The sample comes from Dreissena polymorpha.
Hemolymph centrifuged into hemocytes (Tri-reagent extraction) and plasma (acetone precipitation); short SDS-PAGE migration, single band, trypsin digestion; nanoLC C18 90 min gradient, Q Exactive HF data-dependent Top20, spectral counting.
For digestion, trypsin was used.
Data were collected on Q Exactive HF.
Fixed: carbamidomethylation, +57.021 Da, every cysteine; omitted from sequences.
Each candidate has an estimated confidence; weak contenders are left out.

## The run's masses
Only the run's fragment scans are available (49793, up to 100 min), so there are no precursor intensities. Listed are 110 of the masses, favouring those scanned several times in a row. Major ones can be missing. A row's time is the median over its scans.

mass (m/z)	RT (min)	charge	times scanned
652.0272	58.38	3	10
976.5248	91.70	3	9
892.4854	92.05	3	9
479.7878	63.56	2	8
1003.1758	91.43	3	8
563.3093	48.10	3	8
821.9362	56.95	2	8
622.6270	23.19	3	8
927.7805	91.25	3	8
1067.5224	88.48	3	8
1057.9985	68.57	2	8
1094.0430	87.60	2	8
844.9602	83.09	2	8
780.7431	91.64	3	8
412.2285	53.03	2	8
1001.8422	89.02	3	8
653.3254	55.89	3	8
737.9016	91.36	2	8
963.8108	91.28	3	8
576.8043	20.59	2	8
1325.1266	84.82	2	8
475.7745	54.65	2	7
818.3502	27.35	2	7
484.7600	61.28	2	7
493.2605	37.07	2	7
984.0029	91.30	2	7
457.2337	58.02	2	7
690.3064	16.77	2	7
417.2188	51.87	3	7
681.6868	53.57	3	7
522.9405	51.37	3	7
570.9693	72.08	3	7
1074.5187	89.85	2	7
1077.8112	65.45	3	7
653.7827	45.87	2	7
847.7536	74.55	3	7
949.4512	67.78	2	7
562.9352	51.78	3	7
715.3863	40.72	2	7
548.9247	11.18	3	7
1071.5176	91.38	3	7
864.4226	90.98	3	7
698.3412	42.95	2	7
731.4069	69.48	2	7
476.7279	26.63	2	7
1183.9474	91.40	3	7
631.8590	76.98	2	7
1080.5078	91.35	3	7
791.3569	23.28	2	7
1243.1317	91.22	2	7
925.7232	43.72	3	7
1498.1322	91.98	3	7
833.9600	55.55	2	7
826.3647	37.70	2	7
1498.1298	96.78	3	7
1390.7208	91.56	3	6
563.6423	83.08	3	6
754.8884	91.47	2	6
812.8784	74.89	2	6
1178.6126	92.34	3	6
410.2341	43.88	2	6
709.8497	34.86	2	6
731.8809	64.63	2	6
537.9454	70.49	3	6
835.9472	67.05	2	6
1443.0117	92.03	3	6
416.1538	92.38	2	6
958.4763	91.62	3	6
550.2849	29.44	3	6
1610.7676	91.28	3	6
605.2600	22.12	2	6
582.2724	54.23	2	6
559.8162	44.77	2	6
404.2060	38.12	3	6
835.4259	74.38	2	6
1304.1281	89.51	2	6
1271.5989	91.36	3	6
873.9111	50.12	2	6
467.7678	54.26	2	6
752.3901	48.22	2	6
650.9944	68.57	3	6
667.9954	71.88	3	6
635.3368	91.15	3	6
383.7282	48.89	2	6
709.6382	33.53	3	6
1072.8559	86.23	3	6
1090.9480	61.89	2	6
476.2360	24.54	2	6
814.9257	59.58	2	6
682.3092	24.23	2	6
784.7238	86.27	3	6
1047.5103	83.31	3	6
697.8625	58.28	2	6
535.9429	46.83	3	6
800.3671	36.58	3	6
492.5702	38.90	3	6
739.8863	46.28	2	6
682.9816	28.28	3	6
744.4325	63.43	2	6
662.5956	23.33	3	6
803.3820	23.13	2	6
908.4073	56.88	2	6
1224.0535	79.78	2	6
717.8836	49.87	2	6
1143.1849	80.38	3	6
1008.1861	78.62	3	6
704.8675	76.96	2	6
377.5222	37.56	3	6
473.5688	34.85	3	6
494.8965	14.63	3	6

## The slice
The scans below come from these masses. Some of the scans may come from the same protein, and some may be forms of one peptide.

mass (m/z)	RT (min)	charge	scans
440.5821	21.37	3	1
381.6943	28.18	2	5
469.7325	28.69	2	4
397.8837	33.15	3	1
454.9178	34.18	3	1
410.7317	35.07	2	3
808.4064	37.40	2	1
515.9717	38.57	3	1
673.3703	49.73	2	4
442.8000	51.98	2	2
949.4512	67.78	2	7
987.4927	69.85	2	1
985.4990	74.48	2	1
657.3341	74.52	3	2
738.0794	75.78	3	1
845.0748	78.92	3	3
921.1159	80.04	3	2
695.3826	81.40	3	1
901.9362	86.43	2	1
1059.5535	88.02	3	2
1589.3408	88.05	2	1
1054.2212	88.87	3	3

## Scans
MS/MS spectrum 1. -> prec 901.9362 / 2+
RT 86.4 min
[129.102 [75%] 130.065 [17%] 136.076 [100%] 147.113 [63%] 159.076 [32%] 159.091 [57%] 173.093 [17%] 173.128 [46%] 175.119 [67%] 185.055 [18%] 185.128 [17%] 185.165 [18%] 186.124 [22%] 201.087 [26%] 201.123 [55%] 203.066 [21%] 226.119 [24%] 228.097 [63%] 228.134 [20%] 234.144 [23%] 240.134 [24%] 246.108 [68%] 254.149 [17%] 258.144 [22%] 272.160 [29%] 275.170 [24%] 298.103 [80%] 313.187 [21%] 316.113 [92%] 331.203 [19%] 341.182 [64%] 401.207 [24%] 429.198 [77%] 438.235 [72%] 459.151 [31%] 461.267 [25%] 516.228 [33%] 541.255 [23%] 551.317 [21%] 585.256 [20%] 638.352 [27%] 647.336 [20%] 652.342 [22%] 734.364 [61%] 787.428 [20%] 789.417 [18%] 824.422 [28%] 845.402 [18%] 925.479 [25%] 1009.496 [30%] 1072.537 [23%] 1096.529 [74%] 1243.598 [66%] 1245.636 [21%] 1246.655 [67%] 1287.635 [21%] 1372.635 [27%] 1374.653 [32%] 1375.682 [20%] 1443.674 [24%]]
Sequence: (+42.01)-ASDLSSQFTWSLYQK (0.99)
Protein: Serpin domain-containing protein (DPMN_160153, A0A9D4INI1)
Ion assignments:
ion	m/z
y1-H2O	129.102
imm(Y)	136.076
y1	147.113
imm(W)	159.091
a2	173.093
b2	201.087
y2-NH3	258.144
y2	275.170
b3-H2O	298.103
b3	316.113
b4	429.198
y3	438.235
b5	516.228
y4	551.317
b6-H2O	585.256
y5	638.352
y6	824.422
y14(2+)	845.402
y7	925.479
y8	1072.537
y10	1287.635
y11	1374.653

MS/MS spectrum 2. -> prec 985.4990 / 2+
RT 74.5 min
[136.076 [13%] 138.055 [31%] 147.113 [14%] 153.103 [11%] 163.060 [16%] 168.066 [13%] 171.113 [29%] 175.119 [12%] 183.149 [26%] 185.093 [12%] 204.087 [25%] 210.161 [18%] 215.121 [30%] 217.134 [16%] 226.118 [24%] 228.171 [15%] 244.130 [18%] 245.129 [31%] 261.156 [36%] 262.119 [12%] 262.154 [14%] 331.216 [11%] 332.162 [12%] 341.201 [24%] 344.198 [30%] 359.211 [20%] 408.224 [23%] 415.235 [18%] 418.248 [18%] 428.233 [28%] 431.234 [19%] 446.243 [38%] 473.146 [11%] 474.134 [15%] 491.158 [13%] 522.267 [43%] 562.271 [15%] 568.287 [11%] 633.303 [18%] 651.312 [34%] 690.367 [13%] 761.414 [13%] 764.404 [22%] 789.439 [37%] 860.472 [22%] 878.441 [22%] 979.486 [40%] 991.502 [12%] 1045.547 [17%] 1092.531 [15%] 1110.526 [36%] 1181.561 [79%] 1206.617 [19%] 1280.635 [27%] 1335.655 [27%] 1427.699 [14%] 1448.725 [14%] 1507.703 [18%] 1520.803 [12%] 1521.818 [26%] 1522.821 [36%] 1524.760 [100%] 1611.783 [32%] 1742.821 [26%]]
Sequence: KVMSPFVAMTNIENFNK (0.99)
Protein: Calponin-homology (CH) domain-containing protein (DPMN_010357, A0A9D4S1G5)
Ion assignments:
ion	m/z
y1	147.113
internal VA	171.113
internal SP	185.093
b2-H2O	210.161
internal PF-CO	217.134
b2	228.171
y2-NH3	244.130
internal PF	245.129
y2	261.156
internal NF	262.119
a3	331.216
internal SPF	332.162
b3-H2O	341.201
internal PFV	344.198
b3	359.211
y3	408.224
internal PFVA	415.235
a4	418.248
b4-H2O	428.233
b4	446.243
y4	522.267
y5-H2O	633.303
y5	651.312
b6	690.367
y6	764.404
b7	789.439
b8	860.472
y7	878.441
y8	979.486
b9	991.502
y9-H2O	1092.531
y9	1110.526
y10	1181.561
b11	1206.617
y11	1280.635
y12	1427.699
b13	1448.725
y13	1524.760
y14	1611.783
y15	1742.821

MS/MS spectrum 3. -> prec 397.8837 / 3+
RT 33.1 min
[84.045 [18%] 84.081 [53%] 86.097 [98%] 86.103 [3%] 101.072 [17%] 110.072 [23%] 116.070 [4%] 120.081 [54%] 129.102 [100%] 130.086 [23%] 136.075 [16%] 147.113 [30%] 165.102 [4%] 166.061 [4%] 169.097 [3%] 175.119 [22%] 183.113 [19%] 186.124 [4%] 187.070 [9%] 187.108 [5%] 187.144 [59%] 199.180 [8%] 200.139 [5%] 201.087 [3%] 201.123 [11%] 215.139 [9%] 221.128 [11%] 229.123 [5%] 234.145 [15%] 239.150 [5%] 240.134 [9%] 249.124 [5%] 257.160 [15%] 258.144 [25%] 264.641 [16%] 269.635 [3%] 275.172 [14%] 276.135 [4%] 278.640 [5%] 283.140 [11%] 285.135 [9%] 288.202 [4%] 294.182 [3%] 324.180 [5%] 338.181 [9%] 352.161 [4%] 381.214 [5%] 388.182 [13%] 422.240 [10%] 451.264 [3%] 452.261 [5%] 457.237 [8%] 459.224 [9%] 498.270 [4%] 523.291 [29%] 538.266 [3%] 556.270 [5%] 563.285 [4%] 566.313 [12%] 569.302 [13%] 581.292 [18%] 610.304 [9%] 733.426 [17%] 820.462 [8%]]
Sequence: ADGKSPITFQK (0.99)
Protein: Calponin-homology (CH) domain-containing protein (DPMN_010357, A0A9D4S1G5)
Ion assignments:
ion	m/z
imm(Q-NH3)	84.045
imm(K-NH3)	84.081
imm(L/I)	86.097
imm(Q)	101.072
imm(F)	120.081
y1-H2O	129.102
y1-NH3	130.086
y1	147.113
b2	187.070
y2-H2O	257.160
y2-NH3	258.144
b6-H2O(2+)	269.635
y2	275.172
b6(2+)	278.640
internal DGKS	388.182
y3	422.240
b5	459.224
y4	523.291
b6-H2O	538.266
b6	556.270
y6	733.426
y7	820.462

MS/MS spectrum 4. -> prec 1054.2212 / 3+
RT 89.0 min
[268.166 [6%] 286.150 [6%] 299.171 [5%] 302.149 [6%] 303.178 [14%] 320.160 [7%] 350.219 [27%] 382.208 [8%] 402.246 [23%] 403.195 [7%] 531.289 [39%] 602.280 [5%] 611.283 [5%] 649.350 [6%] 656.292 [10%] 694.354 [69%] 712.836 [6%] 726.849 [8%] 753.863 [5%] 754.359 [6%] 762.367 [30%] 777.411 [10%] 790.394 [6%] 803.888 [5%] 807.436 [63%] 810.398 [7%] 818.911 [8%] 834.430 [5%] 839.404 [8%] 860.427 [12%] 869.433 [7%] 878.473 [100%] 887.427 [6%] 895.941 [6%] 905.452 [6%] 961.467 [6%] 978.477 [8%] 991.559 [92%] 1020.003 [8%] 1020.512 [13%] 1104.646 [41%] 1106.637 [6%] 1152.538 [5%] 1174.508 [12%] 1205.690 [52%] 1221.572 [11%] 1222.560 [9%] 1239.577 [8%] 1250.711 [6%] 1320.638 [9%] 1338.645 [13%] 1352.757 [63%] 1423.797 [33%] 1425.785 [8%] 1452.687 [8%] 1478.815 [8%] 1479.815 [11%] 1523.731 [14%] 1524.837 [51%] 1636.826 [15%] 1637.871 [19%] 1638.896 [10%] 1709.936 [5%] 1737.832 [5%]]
Sequence: VIHPAMQGGSSSSVNALTAFTLIALYEVQR (0.99)
Protein: Uncharacterized protein (DPMN_108715, A0A9D4K9F4)
Ion assignments:
ion	m/z
y2-NH3	286.150
internal NAL	299.171
internal TAF-H2O	302.149
y2	303.178
internal TAF	320.160
b3	350.219
y3	402.246
y4	531.289
b13-H2O(2+)	611.283
b6	649.350
y5	694.354
b15(2+)	726.849
b16(2+)	762.367
b7	777.411
y6	807.436
b17-NH3(2+)	810.398
b17(2+)	818.911
b8	834.430
b18-H2O(2+)	860.427
b18(2+)	869.433
y7	878.473
b19-H2O(2+)	895.941
b10	978.477
y8	991.559
b21-H2O(2+)	1020.003
b21-H2O(2+) iso1	1020.512
y9	1104.646
b12	1152.538
y10	1205.690
b13-H2O	1221.572
b13-NH3	1222.560
b13	1239.577
b14-H2O	1320.638
b14	1338.645
y11	1352.757
y12	1423.797
b15	1452.687
b16	1523.731
y13	1524.837
b17	1636.826

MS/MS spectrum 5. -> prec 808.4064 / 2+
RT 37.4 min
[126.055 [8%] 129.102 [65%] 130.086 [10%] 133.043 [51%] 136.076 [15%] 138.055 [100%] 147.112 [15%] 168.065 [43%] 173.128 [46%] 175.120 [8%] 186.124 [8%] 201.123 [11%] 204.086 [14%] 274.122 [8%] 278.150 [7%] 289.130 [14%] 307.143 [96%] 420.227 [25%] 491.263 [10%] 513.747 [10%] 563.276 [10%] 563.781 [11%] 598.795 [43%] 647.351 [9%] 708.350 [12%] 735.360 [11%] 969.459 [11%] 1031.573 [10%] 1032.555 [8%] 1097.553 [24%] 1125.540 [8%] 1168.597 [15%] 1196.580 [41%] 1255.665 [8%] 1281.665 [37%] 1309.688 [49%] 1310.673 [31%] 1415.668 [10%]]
Sequence: SICSHLRDGVALCK (0.99)
Protein: Calponin-homology (CH) domain-containing protein (DPMN_010357, A0A9D4S1G5)
Ion assignments:
ion	m/z
y1-H2O	129.102
y1-NH3	130.086
imm(C(cam))	133.043
y1	147.112
a2	173.128
b2	201.123
internal IC	274.122
y2-H2O	289.130
y2	307.143
y3	420.227
y4	491.263
b9(2+)	513.747
b10(2+)	563.276
b10(2+) iso1	563.781
b11(2+)	598.795
y6	647.351
y12(2+)	708.350
b13(2+)	735.360
b8	969.459
y9	1031.573
a10	1097.553
b10	1125.540
b11	1196.580
y11	1255.665
a12	1281.665
b12	1309.688
y12	1415.668

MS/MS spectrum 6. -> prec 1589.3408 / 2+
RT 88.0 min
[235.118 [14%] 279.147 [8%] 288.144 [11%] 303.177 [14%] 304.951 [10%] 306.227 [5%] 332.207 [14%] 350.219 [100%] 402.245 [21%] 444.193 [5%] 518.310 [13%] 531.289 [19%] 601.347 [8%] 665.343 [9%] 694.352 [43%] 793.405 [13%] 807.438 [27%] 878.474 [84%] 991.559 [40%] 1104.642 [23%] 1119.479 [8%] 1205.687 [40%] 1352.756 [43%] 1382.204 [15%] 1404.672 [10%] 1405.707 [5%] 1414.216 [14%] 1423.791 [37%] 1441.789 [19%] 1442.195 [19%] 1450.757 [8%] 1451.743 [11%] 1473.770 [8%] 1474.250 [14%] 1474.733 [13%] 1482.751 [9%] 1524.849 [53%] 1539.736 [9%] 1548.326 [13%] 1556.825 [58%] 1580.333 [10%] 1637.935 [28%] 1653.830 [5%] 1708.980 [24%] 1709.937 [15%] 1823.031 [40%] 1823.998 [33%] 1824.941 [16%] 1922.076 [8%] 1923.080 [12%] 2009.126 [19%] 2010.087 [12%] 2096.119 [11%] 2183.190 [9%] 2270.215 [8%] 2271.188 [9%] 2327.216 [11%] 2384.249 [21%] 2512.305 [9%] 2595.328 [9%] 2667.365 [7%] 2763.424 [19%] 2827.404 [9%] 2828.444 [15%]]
Sequence: VIHPAM(+15.99)QGGSSSSVNALTAFTLIALYEVQR selected as M+1 (0.90)
Protein: Uncharacterized protein (DPMN_108715, A0A9D4K9F4)
Ion assignments:
ion	m/z
internal HP	235.118
y2	303.177
b3-H2O	332.207
b3	350.219
y3	402.245
internal PAM(+15.99)Q	444.193
b5	518.310
y4	531.289
b6-CH4SO	601.347
b6	665.343
y5	694.352
b7	793.405
y6	807.438
y7	878.474
y8	991.559
y9	1104.642
y10	1205.687
y11	1352.756
y27-NH3(2+)	1405.707
y27(2+)	1414.216
y12	1423.791
y28-CH4SO(2+)	1450.757
y28-H2O(2+)	1473.770
y28-NH3(2+)	1474.250
y28(2+)	1482.751
y13	1524.849
b16	1539.736
precursor-CH4SO(2+)	1556.825
precursor-NH3(2+)	1580.333
y14	1637.935
y15	1708.980
y16	1823.031
y17	1922.076
y17 iso1	1923.080
y18	2009.126
y19	2096.119
y20	2183.190
y21	2270.215
y22	2327.216
y23	2384.249
y24	2512.305
y27-CH4SO	2763.424
y27	2827.404

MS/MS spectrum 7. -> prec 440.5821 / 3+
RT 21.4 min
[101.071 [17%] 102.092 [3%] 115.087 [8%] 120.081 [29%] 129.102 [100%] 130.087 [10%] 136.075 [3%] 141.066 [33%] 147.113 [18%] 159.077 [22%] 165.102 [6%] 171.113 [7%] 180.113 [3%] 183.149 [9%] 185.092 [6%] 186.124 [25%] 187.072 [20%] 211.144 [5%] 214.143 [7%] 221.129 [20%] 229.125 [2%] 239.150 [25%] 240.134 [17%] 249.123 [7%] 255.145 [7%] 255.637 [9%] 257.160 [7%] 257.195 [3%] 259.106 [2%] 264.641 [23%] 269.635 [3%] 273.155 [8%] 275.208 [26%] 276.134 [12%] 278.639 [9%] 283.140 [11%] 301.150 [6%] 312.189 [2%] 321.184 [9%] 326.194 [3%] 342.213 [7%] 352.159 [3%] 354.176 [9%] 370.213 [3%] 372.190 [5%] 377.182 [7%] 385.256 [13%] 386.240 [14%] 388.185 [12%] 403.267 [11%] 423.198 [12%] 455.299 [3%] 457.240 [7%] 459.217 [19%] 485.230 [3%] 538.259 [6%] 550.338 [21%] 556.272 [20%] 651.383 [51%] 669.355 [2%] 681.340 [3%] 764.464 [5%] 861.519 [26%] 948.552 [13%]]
Relative to scan 3, the neutral mass is about 128.10 Da heavier. The peaks in common include scan 3's b2, b5, b6, b6(2+) and y1. Moved by the same mass: that scan's y2 to 403.267 (y3 here), y3 to 550.338 (y4 here), y4 to 651.383 (y5 here), y6 to 861.519 (y7 here), y7 to 948.552 (y8 here).
Sequence: ADGKSPITFQKK (0.99)
Protein: Calponin-homology (CH) domain-containing protein (DPMN_010357, A0A9D4S1G5)
Ion assignments:
ion	m/z
imm(Q)	101.071
imm(F)	120.081
y1-H2O	129.102
y1-NH3	130.087
y1	147.113
a2	159.077
internal PI-CO	183.149
internal SP	185.092
internal GK	186.124
b2	187.072
internal PI	211.144
internal TF-CO	221.129
internal TF	249.123
internal GKS-H2O	255.145
internal QK	257.160
y2-H2O	257.195
b6-H2O(2+)	269.635
internal GKS	273.155
y2	275.208
internal FQ	276.134
b6(2+)	278.639
internal DGK	301.150
y5(2+)	326.194
b4-H2O	354.176
b4	372.190
internal TFQ	377.182
y3-H2O	385.256
y3-NH3	386.240
internal DGKS	388.185
y3	403.267
b5	459.217
b6-H2O	538.259
y4	550.338
b6	556.272
y5	651.383
b7	669.355
y6	764.464
y7	861.519
y8	948.552

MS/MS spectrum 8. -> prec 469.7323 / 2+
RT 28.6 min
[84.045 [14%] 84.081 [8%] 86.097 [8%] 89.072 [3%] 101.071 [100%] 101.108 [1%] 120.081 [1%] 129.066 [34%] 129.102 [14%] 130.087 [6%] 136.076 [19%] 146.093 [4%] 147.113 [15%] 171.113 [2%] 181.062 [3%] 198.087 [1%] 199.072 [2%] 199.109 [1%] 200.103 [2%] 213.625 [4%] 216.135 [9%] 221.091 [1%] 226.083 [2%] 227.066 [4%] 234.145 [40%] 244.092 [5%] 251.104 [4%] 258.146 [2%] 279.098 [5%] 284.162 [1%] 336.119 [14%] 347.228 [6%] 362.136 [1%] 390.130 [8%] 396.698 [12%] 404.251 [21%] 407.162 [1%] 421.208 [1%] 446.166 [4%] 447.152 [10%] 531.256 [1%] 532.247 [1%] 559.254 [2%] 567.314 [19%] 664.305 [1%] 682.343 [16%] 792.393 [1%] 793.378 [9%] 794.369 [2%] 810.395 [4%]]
Sequence: GAQDYGLSK (0.99)
Protein: Calponin-homology (CH) domain-containing protein (DPMN_010357, A0A9D4S1G5)
Ion assignments:
ion	m/z
imm(Q-NH3)	84.045
imm(K-NH3)	84.081
imm(L/I)	86.097
a2	101.071
imm(K)	101.108
b2	129.066
y1-H2O	129.102
y1-NH3	130.087
imm(Y)	136.076
y1	147.113
internal GL	171.113
internal AQ	200.103
y2-H2O	216.135
internal YG	221.091
y2	234.145
internal QD	244.092
internal DY-CO	251.104
internal GLS	258.146
internal DY	279.098
y5(2+)	284.162
internal DYG	336.119
y3	347.228
y7-H2O(2+)	396.698
y4	404.251
internal YGLS	421.208
y5	567.314
y6	682.343
y7-H2O	792.393
y7-NH3	793.378
y7	810.395

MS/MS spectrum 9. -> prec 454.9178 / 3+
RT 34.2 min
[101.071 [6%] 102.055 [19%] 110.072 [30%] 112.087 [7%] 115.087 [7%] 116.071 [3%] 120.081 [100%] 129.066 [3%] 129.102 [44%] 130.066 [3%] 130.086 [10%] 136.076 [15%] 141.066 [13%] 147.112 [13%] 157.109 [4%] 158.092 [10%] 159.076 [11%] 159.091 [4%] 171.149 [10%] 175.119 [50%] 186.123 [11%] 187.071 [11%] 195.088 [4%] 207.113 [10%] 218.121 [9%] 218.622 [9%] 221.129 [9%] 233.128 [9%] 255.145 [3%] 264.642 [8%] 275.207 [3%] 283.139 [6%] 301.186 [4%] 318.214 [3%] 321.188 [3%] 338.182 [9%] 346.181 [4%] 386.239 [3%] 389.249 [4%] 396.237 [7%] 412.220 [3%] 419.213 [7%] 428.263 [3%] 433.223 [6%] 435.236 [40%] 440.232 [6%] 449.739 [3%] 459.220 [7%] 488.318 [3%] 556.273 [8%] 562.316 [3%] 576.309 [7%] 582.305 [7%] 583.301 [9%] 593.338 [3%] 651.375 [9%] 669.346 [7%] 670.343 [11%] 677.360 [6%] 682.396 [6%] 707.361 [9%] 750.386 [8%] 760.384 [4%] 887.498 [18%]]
Against scan 7, the neutral mass is about 43.01 Da heavier. Recurring here: scan 7's b2, b5, b6, b7 and y1. Shifted by that mass: scan 7's y2 to 318.214, y4 to 593.338.
Sequence: ADGKSPITFQK(+43.01)K (0.90)
Protein: Calponin-homology (CH) domain-containing protein (DPMN_010357, A0A9D4S1G5)
Ion assignments:
ion	m/z
imm(Q)	101.071
imm(F)	120.081
y1-H2O	129.102
y1-NH3	130.086
y1	147.112
a2	159.076
b2	187.071
y2-NH3	301.186
y2	318.214
y3-H2O	428.263
b5	459.220
b6	556.273
y4-NH3	576.309
y4	593.338
b7	669.346
y5-NH3	677.360
y7-NH3	887.498

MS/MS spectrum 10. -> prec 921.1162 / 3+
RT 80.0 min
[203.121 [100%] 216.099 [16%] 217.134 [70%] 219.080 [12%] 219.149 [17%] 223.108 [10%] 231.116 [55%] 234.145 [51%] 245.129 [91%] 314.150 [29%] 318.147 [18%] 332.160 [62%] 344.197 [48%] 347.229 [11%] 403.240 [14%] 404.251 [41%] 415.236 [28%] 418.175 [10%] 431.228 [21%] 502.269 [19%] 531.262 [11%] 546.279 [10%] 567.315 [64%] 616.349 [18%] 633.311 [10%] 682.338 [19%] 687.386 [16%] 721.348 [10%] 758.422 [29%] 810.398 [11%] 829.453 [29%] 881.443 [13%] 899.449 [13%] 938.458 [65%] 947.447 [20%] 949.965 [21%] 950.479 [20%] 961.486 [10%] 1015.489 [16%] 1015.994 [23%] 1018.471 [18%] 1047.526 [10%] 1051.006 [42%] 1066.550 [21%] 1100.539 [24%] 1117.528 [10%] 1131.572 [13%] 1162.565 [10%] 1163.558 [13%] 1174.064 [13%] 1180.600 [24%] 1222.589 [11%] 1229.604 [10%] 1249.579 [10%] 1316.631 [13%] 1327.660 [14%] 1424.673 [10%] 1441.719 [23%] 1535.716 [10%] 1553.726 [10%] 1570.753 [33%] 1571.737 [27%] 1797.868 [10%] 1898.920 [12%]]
Relative to scan 8, this peptide measures about 1822.88 Da heavier. The peaks in common include that scan's y2, y3, y4, y5, y6 and y7.
Sequence: VMSPFVAMTNIENFNKGAQDYGLSK (0.99)
Protein: Calponin-homology (CH) domain-containing protein (DPMN_010357, A0A9D4S1G5)
Ion assignments:
ion	m/z
a2	203.121
internal TN	216.099
internal PF-CO	217.134
internal MS	219.080
b2	231.116
y2	234.145
internal PF	245.129
internal SPF-H2O	314.150
b3	318.147
internal SPF	332.160
internal PFV	344.197
y3	347.229
y4	404.251
internal PFVA	415.236
internal AMTN	418.175
internal SPFV	431.228
internal PFVAM	546.279
y5	567.315
y6	682.338
y13(2+)	721.348
y7	810.398
y8	881.443
y16(2+)	899.449
y9	938.458
y17(2+)	949.965
y18(2+)	1015.489
y18(2+) iso1	1015.994
y19(2+)	1051.006
y10	1066.550
y20(2+)	1100.539
y11-NH3	1163.558
y21(2+)	1174.064
y11	1180.600
y22(2+)	1222.589
y12	1327.660
y13-NH3	1424.673
y13	1441.719
y14-NH3	1553.726
y14	1570.753
y16	1797.868
y17	1898.920

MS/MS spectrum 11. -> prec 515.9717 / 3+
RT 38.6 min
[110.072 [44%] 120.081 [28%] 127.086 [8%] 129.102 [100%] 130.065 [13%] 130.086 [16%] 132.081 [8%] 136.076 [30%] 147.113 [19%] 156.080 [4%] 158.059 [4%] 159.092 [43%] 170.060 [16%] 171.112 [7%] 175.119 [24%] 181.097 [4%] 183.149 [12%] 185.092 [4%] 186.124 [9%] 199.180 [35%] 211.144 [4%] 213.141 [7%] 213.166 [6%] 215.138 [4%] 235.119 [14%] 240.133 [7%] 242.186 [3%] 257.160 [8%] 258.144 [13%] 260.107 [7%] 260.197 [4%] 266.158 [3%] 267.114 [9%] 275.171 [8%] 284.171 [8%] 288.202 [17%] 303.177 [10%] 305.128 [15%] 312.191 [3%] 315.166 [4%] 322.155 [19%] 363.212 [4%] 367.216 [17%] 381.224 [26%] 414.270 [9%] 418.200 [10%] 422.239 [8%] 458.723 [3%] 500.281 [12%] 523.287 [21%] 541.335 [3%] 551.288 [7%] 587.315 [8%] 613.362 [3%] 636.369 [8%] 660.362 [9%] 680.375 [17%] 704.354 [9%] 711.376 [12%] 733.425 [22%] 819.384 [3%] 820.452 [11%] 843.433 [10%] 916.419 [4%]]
Relative to scan 3, this peptide measures about 354.26 Da heavier. The peaks in common include that scan's y1, y2, y3, y4, y6 and y7. Shifted by that mass: scan 3's b2 to 541.335 (b5 here).
Sequence: LLKADGKSPITFQK (0.99)
Protein: Calponin-homology (CH) domain-containing protein (DPMN_010357, A0A9D4S1G5)
Ion assignments:
ion	m/z
imm(F)	120.081
y1-H2O	129.102
y1-NH3	130.086
y1	147.113
a2	199.180
y2-H2O	257.160
y2-NH3	258.144
y2	275.171
internal PIT	312.191
internal KAD	315.166
y6(2+)	367.216
y3	422.239
y4	523.287
b5	541.335
y11-H2O(2+)	587.315
y5	636.369
y12(2+)	660.362
y6	733.425
y7	820.452

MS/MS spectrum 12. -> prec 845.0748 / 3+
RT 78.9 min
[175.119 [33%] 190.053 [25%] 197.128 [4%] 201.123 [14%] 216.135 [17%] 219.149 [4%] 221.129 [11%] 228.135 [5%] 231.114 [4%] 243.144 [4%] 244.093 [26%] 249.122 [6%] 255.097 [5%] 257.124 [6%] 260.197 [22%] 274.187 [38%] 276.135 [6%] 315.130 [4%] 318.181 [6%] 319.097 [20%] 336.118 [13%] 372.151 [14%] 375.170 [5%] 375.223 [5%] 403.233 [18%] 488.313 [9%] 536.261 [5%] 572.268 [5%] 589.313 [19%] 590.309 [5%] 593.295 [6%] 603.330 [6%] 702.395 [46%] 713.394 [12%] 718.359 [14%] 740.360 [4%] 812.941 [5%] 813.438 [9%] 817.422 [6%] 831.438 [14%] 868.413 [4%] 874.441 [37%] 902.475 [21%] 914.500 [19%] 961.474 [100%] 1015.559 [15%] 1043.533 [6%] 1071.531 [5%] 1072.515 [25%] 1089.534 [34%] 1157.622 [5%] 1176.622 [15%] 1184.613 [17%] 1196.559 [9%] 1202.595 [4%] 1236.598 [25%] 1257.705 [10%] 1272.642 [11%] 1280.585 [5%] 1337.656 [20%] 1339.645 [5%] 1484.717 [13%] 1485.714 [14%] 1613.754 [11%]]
Sequence: GAQDYGLSKEFTFQSGDLWEVR (0.99)
Protein: Calponin-homology (CH) domain-containing protein (DPMN_010357, A0A9D4S1G5)
Ion assignments:
ion	m/z
y1	175.119
internal LS	201.123
internal SK	216.135
internal FT-CO	221.129
internal FT-H2O	231.114
internal QD	244.093
internal FT	249.122
b3	257.124
y2	274.187
internal FQ	276.135
internal AQD	315.130
internal DYG	336.118
b4	372.151
y3	403.233
y9-H2O(2+)	536.261
y4	589.313
y5	702.395
y6	817.422
y7	874.441
y8	961.474
y9-H2O	1071.531
y9-NH3	1072.515
y9	1089.534
b11	1196.559
y10	1236.598
b12-NH3	1280.585
y11	1337.656
y12	1484.717
y12 iso1	1485.714
y13	1613.754

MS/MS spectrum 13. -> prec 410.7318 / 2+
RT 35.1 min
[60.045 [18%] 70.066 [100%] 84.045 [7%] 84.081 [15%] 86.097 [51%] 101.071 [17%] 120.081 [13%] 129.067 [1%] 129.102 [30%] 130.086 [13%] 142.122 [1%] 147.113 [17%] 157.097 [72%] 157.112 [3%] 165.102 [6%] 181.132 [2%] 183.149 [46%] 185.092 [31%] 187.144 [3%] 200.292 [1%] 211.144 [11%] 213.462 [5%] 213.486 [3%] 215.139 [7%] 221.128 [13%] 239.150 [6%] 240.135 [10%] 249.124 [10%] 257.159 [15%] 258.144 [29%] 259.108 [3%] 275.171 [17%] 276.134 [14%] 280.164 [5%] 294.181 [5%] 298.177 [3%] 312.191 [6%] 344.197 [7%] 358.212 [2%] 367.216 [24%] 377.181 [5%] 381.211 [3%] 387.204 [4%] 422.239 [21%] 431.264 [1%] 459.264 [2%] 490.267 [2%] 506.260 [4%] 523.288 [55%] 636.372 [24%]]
Compared with scan 3, this peptide measures about 371.18 Da lighter. The peaks in common include scan 3's y1, y2, y3 and y4. Moved by the same mass: scan 3's b6 to 185.092 (b2 here).
Sequence: SPITFQK (0.99)
Protein: Calponin-homology (CH) domain-containing protein (DPMN_010357, A0A9D4S1G5)
Ion assignments:
ion	m/z
a1	60.045
imm(P)	70.066
imm(Q-NH3)	84.045
imm(K-NH3)	84.081
imm(L/I)	86.097
imm(Q)	101.071
imm(F)	120.081
y1-H2O	129.102
y1-NH3	130.086
y1	147.113
a2	157.097
internal PI-CO	183.149
b2	185.092
internal IT-CO	187.144
internal PI	211.144
internal IT	215.139
internal TF-CO	221.128
internal TF	249.124
y2-H2O	257.159
y2-NH3	258.144
y2	275.171
internal FQ	276.134
b3-H2O	280.164
internal PIT-H2O	294.181
b3	298.177
internal PIT	312.191
y6-H2O(2+)	358.212
y6(2+)	367.216
internal TFQ	377.181
b4-H2O	381.211
y3	422.239
internal PITF	459.264
internal ITFQ	490.267
y4-NH3	506.260
y4	523.288
y5	636.372

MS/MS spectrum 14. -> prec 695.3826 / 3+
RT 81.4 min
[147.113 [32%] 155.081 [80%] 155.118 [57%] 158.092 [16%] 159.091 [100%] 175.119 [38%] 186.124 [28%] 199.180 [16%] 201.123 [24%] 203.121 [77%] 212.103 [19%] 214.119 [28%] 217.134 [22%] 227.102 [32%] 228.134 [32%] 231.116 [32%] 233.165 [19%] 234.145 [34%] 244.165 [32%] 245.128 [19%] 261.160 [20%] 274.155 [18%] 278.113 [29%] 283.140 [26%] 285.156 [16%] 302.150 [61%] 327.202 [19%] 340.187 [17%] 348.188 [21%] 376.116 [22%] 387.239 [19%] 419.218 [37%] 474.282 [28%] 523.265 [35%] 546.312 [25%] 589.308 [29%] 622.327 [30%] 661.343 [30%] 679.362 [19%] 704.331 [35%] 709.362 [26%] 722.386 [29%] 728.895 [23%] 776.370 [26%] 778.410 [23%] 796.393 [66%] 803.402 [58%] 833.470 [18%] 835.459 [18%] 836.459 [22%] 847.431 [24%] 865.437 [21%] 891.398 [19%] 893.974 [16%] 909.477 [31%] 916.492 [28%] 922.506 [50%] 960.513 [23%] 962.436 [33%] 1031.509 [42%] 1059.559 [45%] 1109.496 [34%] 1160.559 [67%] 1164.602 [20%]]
Sequence: GPFLNVLNGIHSLGFVANSK (0.99)
Protein: Calponin-homology (CH) domain-containing protein (DPMN_010357, A0A9D4S1G5)
Ion assignments:
ion	m/z
y1	147.113
b2	155.081
y2	234.145
a3	274.155
internal LNG	285.156
b3	302.150
internal LNV	327.202
y3	348.188
y4	419.218
y7	722.386
y14(2+)	728.895
b16(2+)	833.470
y8	835.459
y9	922.506
b19-H2O(2+)	960.513
y10	1059.559

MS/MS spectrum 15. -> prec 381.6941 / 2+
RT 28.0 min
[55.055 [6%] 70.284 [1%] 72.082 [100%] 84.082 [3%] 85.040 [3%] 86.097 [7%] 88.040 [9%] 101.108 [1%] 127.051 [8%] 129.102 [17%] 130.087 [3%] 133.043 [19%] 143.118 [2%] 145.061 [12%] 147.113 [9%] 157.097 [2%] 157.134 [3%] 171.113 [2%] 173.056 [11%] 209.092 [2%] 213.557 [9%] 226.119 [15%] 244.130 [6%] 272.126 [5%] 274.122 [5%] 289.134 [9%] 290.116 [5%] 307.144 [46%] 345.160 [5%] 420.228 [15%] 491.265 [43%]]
Compared with scan 5, the neutral mass is about 853.42 Da lighter. Shared peaks include scan 5's y1, y2, y3 and y4.
Sequence: DGVALCK (0.99)
Protein: Calponin-homology (CH) domain-containing protein (DPMN_010357, A0A9D4S1G5)
Ion assignments:
ion	m/z
imm(V)	72.082
imm(K-NH3)	84.082
imm(L/I)	86.097
a1	88.040
imm(K)	101.108
y1-H2O	129.102
y1-NH3	130.087
imm(C(cam))	133.043
internal VA-CO	143.118
a2	145.061
y1	147.113
internal GV	157.097
internal VA	171.113
b2	173.056
a3	244.130
b3	272.126
internal LC	274.122
y2-H2O	289.134
y2-NH3	290.116
y2	307.144
internal ALC	345.160
y3	420.228
y4	491.265

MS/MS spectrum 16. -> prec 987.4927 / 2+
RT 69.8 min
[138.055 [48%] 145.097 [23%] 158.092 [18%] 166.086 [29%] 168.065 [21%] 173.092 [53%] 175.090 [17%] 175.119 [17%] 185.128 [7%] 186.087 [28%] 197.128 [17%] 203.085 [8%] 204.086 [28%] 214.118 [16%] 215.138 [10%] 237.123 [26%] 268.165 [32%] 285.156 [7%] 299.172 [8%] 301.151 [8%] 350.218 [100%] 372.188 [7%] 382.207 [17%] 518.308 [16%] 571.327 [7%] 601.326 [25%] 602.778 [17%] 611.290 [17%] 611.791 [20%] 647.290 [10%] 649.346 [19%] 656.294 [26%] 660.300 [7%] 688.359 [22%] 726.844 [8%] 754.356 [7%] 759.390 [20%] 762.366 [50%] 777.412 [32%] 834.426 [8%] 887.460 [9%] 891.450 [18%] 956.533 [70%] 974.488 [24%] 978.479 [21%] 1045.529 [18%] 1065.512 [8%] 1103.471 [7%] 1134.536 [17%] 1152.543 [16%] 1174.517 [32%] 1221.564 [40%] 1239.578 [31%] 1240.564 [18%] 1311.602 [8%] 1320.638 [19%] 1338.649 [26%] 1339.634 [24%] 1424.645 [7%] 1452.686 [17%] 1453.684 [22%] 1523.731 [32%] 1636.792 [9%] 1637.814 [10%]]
Against scan 4, the neutral mass is about 1186.67 Da lighter. Shared peaks include that scan's b12, b13, b14, b15, b15(2+), b16, b16(2+) and b17. Shifted by that mass: scan 4's y11 to 166.086 (y1 here), y12 to 237.123 (y2 here).
Sequence: VIHPAMQGGSSSSVNALTAF (0.99)
Protein: Uncharacterized protein (DPMN_108715, A0A9D4K9F4)
Ion assignments:
ion	m/z
internal TA-CO	145.097
internal QG-CO	158.092
y1	166.086
internal TA	173.092
internal AM-CO	175.090
internal AL	185.128
internal QG	186.087
internal LT-H2O	197.128
internal AM	203.085
internal VN	214.118
internal LT	215.138
y2	237.123
internal VNA	285.156
internal NAL	299.172
internal SVN	301.151
b3	350.218
internal SVNA	372.188
b5	518.308
b13-H2O(2+)	611.290
b13-H2O(2+) iso1	611.791
b6	649.346
b15(2+)	726.844
b7-H2O	759.390
b16(2+)	762.366
b7	777.412
b8	834.426
b9	891.450
b10	978.479
b11	1065.512
b12-H2O	1134.536
b12	1152.543
b13-H2O	1221.564
b13	1239.578
b14-H2O	1320.638
b14	1338.649
b15	1452.686
b15 iso1	1453.684
b16	1523.731
b17	1636.792

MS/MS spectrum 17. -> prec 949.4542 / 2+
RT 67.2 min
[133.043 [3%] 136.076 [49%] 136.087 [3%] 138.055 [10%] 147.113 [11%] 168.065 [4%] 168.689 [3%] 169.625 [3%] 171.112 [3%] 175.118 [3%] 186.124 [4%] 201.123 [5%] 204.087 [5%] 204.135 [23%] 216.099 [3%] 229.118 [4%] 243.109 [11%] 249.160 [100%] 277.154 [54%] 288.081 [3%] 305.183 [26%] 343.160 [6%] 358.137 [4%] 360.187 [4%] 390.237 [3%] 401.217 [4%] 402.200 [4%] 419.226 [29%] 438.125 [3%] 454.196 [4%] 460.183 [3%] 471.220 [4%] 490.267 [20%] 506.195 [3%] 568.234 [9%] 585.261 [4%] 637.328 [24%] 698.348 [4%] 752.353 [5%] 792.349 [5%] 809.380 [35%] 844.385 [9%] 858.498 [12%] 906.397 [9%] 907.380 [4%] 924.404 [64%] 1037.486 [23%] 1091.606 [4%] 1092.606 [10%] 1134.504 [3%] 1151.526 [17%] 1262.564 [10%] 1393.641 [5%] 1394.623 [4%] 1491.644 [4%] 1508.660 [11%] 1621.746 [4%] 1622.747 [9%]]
Sequence: YILDNQNLDGDFANTGK (0.99)
Protein: Uncharacterized protein (DPMN_108715, A0A9D4K9F4)
Ion assignments:
ion	m/z
imm(Y)	136.076
y1	147.113
y2-H2O	186.124
internal LD-CO	201.123
y2	204.135
internal NT	216.099
internal LD	229.118
internal NQ	243.109
a2	249.160
b2	277.154
internal DGD	288.081
y3	305.183
internal LDN	343.160
internal DNQ	358.137
b3	390.237
y4-H2O	401.217
y4-NH3	402.200
y4	419.226
y9-NH3(2+)	454.196
internal LDNQ	471.220
y5	490.267
y6	637.328
y7	752.353
y8-NH3	792.349
y8	809.380
b7-NH3	844.385
y9-H2O	906.397
y9-NH3	907.380
y9	924.404
y10	1037.486
y11-NH3	1134.504
y11	1151.526
y12-NH3	1262.564
y13	1393.641
y14-NH3	1491.644
y14	1508.660
y15	1621.746

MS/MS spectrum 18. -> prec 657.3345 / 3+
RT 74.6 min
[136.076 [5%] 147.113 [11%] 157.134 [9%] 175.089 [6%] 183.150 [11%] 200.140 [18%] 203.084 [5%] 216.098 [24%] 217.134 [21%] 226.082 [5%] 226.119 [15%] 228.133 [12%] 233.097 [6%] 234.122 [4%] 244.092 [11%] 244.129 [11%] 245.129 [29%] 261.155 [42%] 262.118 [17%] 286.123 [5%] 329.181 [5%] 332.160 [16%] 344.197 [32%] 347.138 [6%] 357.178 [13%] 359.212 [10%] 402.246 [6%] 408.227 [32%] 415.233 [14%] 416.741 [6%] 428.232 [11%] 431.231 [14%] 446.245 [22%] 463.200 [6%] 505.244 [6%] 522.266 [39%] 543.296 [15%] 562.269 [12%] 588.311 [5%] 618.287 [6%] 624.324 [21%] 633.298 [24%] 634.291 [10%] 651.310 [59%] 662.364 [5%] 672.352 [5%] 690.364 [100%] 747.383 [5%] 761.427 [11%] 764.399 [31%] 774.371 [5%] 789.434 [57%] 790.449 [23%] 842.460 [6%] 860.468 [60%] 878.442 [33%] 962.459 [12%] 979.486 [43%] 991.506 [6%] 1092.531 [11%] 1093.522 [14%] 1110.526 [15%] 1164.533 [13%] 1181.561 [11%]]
Same neutral mass as scan 2, in a different charge state and at about the same time. Shared peaks include that scan's y3, y4, y5, y6, y7, y8, y9 and y10.
Sequence: KVMSPFVAMTNIENFNK (0.99)
Protein: Calponin-homology (CH) domain-containing protein (DPMN_010357, A0A9D4S1G5)
Ion assignments:
ion	m/z
y1	147.113
internal AM-CO	175.089
internal NI-CO	200.140
internal AM	203.084
internal TN	216.098
internal PF-CO	217.134
internal EN-H2O	226.082
internal NI	228.133
internal MT	233.097
internal NF-CO	234.122
internal EN	244.092
y2-NH3	244.129
internal PF	245.129
y2	261.155
internal NF	262.118
internal TNI	329.181
internal SPF	332.160
internal PFV	344.197
internal MTN	347.138
internal NIE	357.178
b3	359.212
y3	408.227
internal PFVA	415.233
b4-H2O	428.232
internal SPFV	431.231
b4	446.245
internal MSPF	463.200
y4-NH3	505.244
y4	522.266
b5	543.296
y5-H2O	633.298
y5-NH3	634.291
y5	651.310
b6-H2O	672.352
b6	690.364
y6	764.399
b7	789.434
b8-H2O	842.460
b8	860.468
y7	878.442
y8-NH3	962.459
y8	979.486
b9	991.506
y9	1110.526
y10-NH3	1164.533
y10	1181.561

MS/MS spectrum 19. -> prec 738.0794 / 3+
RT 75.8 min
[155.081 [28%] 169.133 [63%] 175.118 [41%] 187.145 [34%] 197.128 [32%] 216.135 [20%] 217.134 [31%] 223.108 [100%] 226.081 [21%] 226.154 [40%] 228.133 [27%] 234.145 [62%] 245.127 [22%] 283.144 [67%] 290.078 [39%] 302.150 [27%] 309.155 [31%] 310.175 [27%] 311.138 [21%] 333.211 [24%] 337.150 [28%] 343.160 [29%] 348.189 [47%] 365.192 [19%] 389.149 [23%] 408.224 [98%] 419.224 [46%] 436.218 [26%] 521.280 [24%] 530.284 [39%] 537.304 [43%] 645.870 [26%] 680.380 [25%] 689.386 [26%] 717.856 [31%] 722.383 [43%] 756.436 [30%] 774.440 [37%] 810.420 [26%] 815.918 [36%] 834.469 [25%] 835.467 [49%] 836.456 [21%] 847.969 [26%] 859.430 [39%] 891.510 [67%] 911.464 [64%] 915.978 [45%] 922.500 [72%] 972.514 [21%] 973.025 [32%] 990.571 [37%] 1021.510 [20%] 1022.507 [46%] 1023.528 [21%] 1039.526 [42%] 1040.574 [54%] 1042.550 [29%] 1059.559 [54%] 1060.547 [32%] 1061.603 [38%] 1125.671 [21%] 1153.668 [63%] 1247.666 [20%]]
Compared with scan 14, this peptide measures about 128.09 Da heavier. The peaks in common include that scan's y2, y3, y4, y7, y8, y9 and y10.
Sequence: KGPFLNVLNGIHSLGFVANSK (0.99)
Protein: Calponin-homology (CH) domain-containing protein (DPMN_010357, A0A9D4S1G5)
Ion assignments:
ion	m/z
y2-H2O	216.135
y2	234.145
internal GPF	302.150
y3	348.189
y4	419.224
y10-H2O(2+)	521.280
y10(2+)	530.284
b12(2+)	645.870
b13-H2O(2+)	680.380
b13(2+)	689.386
y7	722.383
b7	756.436
b15(2+)	774.440
y8	835.467
b16(2+)	847.969
y9	922.500
y10	1059.559
a11	1125.671
b11	1153.668

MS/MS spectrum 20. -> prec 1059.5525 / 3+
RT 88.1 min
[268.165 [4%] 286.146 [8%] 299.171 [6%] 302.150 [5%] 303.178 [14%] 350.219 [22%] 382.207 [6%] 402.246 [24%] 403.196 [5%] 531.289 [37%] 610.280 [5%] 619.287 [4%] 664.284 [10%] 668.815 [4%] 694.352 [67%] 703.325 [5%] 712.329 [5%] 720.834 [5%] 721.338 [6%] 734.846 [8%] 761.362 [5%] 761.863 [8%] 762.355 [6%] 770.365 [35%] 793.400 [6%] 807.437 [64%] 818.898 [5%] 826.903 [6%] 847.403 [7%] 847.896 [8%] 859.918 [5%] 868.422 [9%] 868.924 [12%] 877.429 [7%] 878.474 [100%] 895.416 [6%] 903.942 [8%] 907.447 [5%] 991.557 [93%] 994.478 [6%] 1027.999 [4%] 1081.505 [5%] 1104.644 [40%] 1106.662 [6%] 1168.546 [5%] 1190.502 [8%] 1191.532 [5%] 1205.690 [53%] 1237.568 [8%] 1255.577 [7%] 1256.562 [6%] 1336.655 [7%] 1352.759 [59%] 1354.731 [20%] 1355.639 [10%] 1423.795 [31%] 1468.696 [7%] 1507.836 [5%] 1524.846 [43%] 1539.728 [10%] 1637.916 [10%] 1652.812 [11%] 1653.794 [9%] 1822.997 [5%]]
Against scan 4, this peptide measures about 15.99 Da heavier. The peaks in common include that scan's y6, y7, y8, y9, y10, y11, y12 and y13. Moved by the same mass: that scan's b7 to 793.400, b10 to 994.478, b12 to 1168.546, b13 to 1255.577, b15 to 1468.696.
Sequence: VIHPAM(+15.99)QGGSSSSVNALTAFTLIALYEVQR (0.99)
Protein: Uncharacterized protein (DPMN_108715, A0A9D4K9F4)
Ion assignments:
ion	m/z
internal NAL	299.171
y2	303.178
b3	350.219
y3	402.246
y4	531.289
b13-H2O(2+)	619.287
b14-H2O(2+)	668.815
y5	694.352
b15(2+)	734.846
b16-H2O(2+)	761.362
b16-H2O(2+) iso1	761.863
b16(2+)	770.365
b7	793.400
y6	807.437
b17(2+)	826.903
b18-H2O(2+)	868.422
b18-NH3(2+)	868.924
b18(2+)	877.429
y7	878.474
b19-H2O(2+)	903.942
b9	907.447
y8	991.557
b10	994.478
b21-H2O(2+)	1027.999
b11	1081.505
y9	1104.644
b12	1168.546
y10	1205.690
b13-H2O	1237.568
b13	1255.577
y11	1352.759
y12	1423.795
b15	1468.696
y13	1524.846
b16	1539.728
y14	1637.916
b17	1652.812
y16	1822.997

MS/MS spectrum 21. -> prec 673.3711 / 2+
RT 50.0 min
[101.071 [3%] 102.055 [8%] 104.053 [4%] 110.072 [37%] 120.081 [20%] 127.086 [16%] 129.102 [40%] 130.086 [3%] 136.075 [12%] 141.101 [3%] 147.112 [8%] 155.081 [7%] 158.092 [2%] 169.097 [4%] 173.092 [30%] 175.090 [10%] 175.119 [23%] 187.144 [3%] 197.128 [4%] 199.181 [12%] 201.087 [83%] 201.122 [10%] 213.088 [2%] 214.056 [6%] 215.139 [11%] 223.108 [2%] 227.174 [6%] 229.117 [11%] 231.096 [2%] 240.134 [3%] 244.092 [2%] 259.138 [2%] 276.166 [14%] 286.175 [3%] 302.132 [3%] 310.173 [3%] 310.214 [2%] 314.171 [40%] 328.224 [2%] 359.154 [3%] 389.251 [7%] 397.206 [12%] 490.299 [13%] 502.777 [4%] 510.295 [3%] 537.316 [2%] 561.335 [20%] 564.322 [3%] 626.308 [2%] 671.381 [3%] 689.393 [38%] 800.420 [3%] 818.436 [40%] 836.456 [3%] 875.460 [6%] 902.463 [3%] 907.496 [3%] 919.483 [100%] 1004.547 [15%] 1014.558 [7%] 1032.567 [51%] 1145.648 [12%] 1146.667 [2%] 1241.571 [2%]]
Sequence: AEILTEQATITR (0.99)
Protein: Uncharacterized protein (DPMN_108715, A0A9D4K9F4)
Ion assignments:
ion	m/z
imm(Q)	101.071
imm(E)	102.055
y1-NH3	158.092
a2	173.092
y1	175.119
internal LT-CO	187.144
internal LT-H2O	197.128
internal IL-CO	199.181
b2	201.087
internal TE-H2O	213.088
internal LT	215.139
internal IL	227.174
internal TE	231.096
y2-NH3	259.138
y2	276.166
a3	286.175
internal ILT-H2O	310.214
b3	314.171
internal ILT	328.224
internal TEQ	359.154
y3	389.251
y4	490.299
b5-H2O	510.295
y5	561.335
y10-H2O(2+)	564.322
y6-H2O	671.381
y6	689.393
y7-H2O	800.420
y7	818.436
y8-NH3	902.463
y8	919.483
y9-H2O	1014.558
y9	1032.567
y10	1145.648

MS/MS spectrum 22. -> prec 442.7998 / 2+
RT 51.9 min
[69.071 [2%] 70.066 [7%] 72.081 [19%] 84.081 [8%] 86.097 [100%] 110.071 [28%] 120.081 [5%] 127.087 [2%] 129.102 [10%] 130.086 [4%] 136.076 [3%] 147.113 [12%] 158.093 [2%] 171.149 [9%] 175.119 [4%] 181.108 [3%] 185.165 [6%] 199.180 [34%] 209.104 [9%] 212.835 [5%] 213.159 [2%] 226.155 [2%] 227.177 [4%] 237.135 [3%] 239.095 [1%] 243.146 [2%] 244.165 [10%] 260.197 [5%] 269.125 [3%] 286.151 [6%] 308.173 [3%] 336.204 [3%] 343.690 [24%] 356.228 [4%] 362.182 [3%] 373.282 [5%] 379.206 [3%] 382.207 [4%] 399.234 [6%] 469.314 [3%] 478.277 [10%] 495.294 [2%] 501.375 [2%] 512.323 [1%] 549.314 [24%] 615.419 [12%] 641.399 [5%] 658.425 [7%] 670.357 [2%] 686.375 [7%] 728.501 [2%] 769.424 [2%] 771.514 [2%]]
Sequence: LINK(+43.01)LLK (0.70)
Protein: Calponin-homology (CH) domain-containing protein (DPMN_010357, A0A9D4S1G5), if the peptide is right
Ion assignments:
ion	m/z
imm(K-NH3)	84.081
imm(L/I)	86.097
y1-H2O	129.102
y1-NH3	130.086
y1	147.113
a2	199.180
b2	227.177
y2	260.197
internal NK(+43.01)	286.151
y3	373.282
internal INK(+43.01)	399.234
b4-NH3	495.294
b4	512.323
y5-NH3	641.399
y5	658.425
y6	771.514

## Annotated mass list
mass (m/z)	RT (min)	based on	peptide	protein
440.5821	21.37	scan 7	ADGKSPITFQKK	Calponin-homology (CH) domain-containing protein (A0A9D4S1G5)
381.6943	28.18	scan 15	DGVALCK	Calponin-homology (CH) domain-containing protein (A0A9D4S1G5)
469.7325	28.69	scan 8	GAQDYGLSK	Calponin-homology (CH) domain-containing protein (A0A9D4S1G5)
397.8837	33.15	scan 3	ADGKSPITFQK	Calponin-homology (CH) domain-containing protein (A0A9D4S1G5)
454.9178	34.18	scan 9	ADGKSPITFQK(+43.01)K	Calponin-homology (CH) domain-containing protein (A0A9D4S1G5)
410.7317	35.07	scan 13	SPITFQK	Calponin-homology (CH) domain-containing protein (A0A9D4S1G5)
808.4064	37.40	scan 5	SICSHLRDGVALCK	Calponin-homology (CH) domain-containing protein (A0A9D4S1G5)
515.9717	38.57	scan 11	LLKADGKSPITFQK	Calponin-homology (CH) domain-containing protein (A0A9D4S1G5)
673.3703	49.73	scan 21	AEILTEQATITR	Uncharacterized protein (A0A9D4K9F4)
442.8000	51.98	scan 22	LINK(+43.01)LLK (uncertain)	Calponin-homology (CH) domain-containing protein (A0A9D4S1G5), if the peptide is right
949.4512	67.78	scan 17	YILDNQNLDGDFANTGK	Uncharacterized protein (A0A9D4K9F4)
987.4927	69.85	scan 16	VIHPAMQGGSSSSVNALTAF	Uncharacterized protein (A0A9D4K9F4)
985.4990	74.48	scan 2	KVMSPFVAMTNIENFNK	Calponin-homology (CH) domain-containing protein (A0A9D4S1G5)
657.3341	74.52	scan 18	KVMSPFVAMTNIENFNK	Calponin-homology (CH) domain-containing protein (A0A9D4S1G5)
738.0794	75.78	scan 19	KGPFLNVLNGIHSLGFVANSK	Calponin-homology (CH) domain-containing protein (A0A9D4S1G5)
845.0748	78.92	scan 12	GAQDYGLSKEFTFQSGDLWEVR	Calponin-homology (CH) domain-containing protein (A0A9D4S1G5)
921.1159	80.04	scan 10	VMSPFVAMTNIENFNKGAQDYGLSK	Calponin-homology (CH) domain-containing protein (A0A9D4S1G5)
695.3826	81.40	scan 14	GPFLNVLNGIHSLGFVANSK	Calponin-homology (CH) domain-containing protein (A0A9D4S1G5)
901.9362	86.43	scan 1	(+42.01)-ASDLSSQFTWSLYQK	Serpin domain-containing protein (A0A9D4INI1)
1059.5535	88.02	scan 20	VIHPAM(+15.99)QGGSSSSVNALTAFTLIALYEVQR	Uncharacterized protein (A0A9D4K9F4)
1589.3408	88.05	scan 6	VIHPAM(+15.99)QGGSSSSVNALTAFTLIALYEVQR selected as M+1	Uncharacterized protein (A0A9D4K9F4)
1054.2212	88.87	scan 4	VIHPAMQGGSSSSVNALTAFTLIALYEVQR	Uncharacterized protein (A0A9D4K9F4)

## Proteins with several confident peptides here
- Scans 2, 3, 5, 7, 8, 9, 10, 11, 12, 13, 14, 15, 18 and 19: 12 peptides of Calponin-homology (CH) domain-containing protein (DPMN_010357, A0A9D4S1G5). These scans cover residues 58-71 and 76-149 of its 166 residues. Scan 22 may belong here too.
- Scans 4, 6, 16, 17, 20 and 21: 4 peptides of Uncharacterized protein (DPMN_108715, A0A9D4K9F4). These scans cover residues 1075-1133 of its 1146 residues.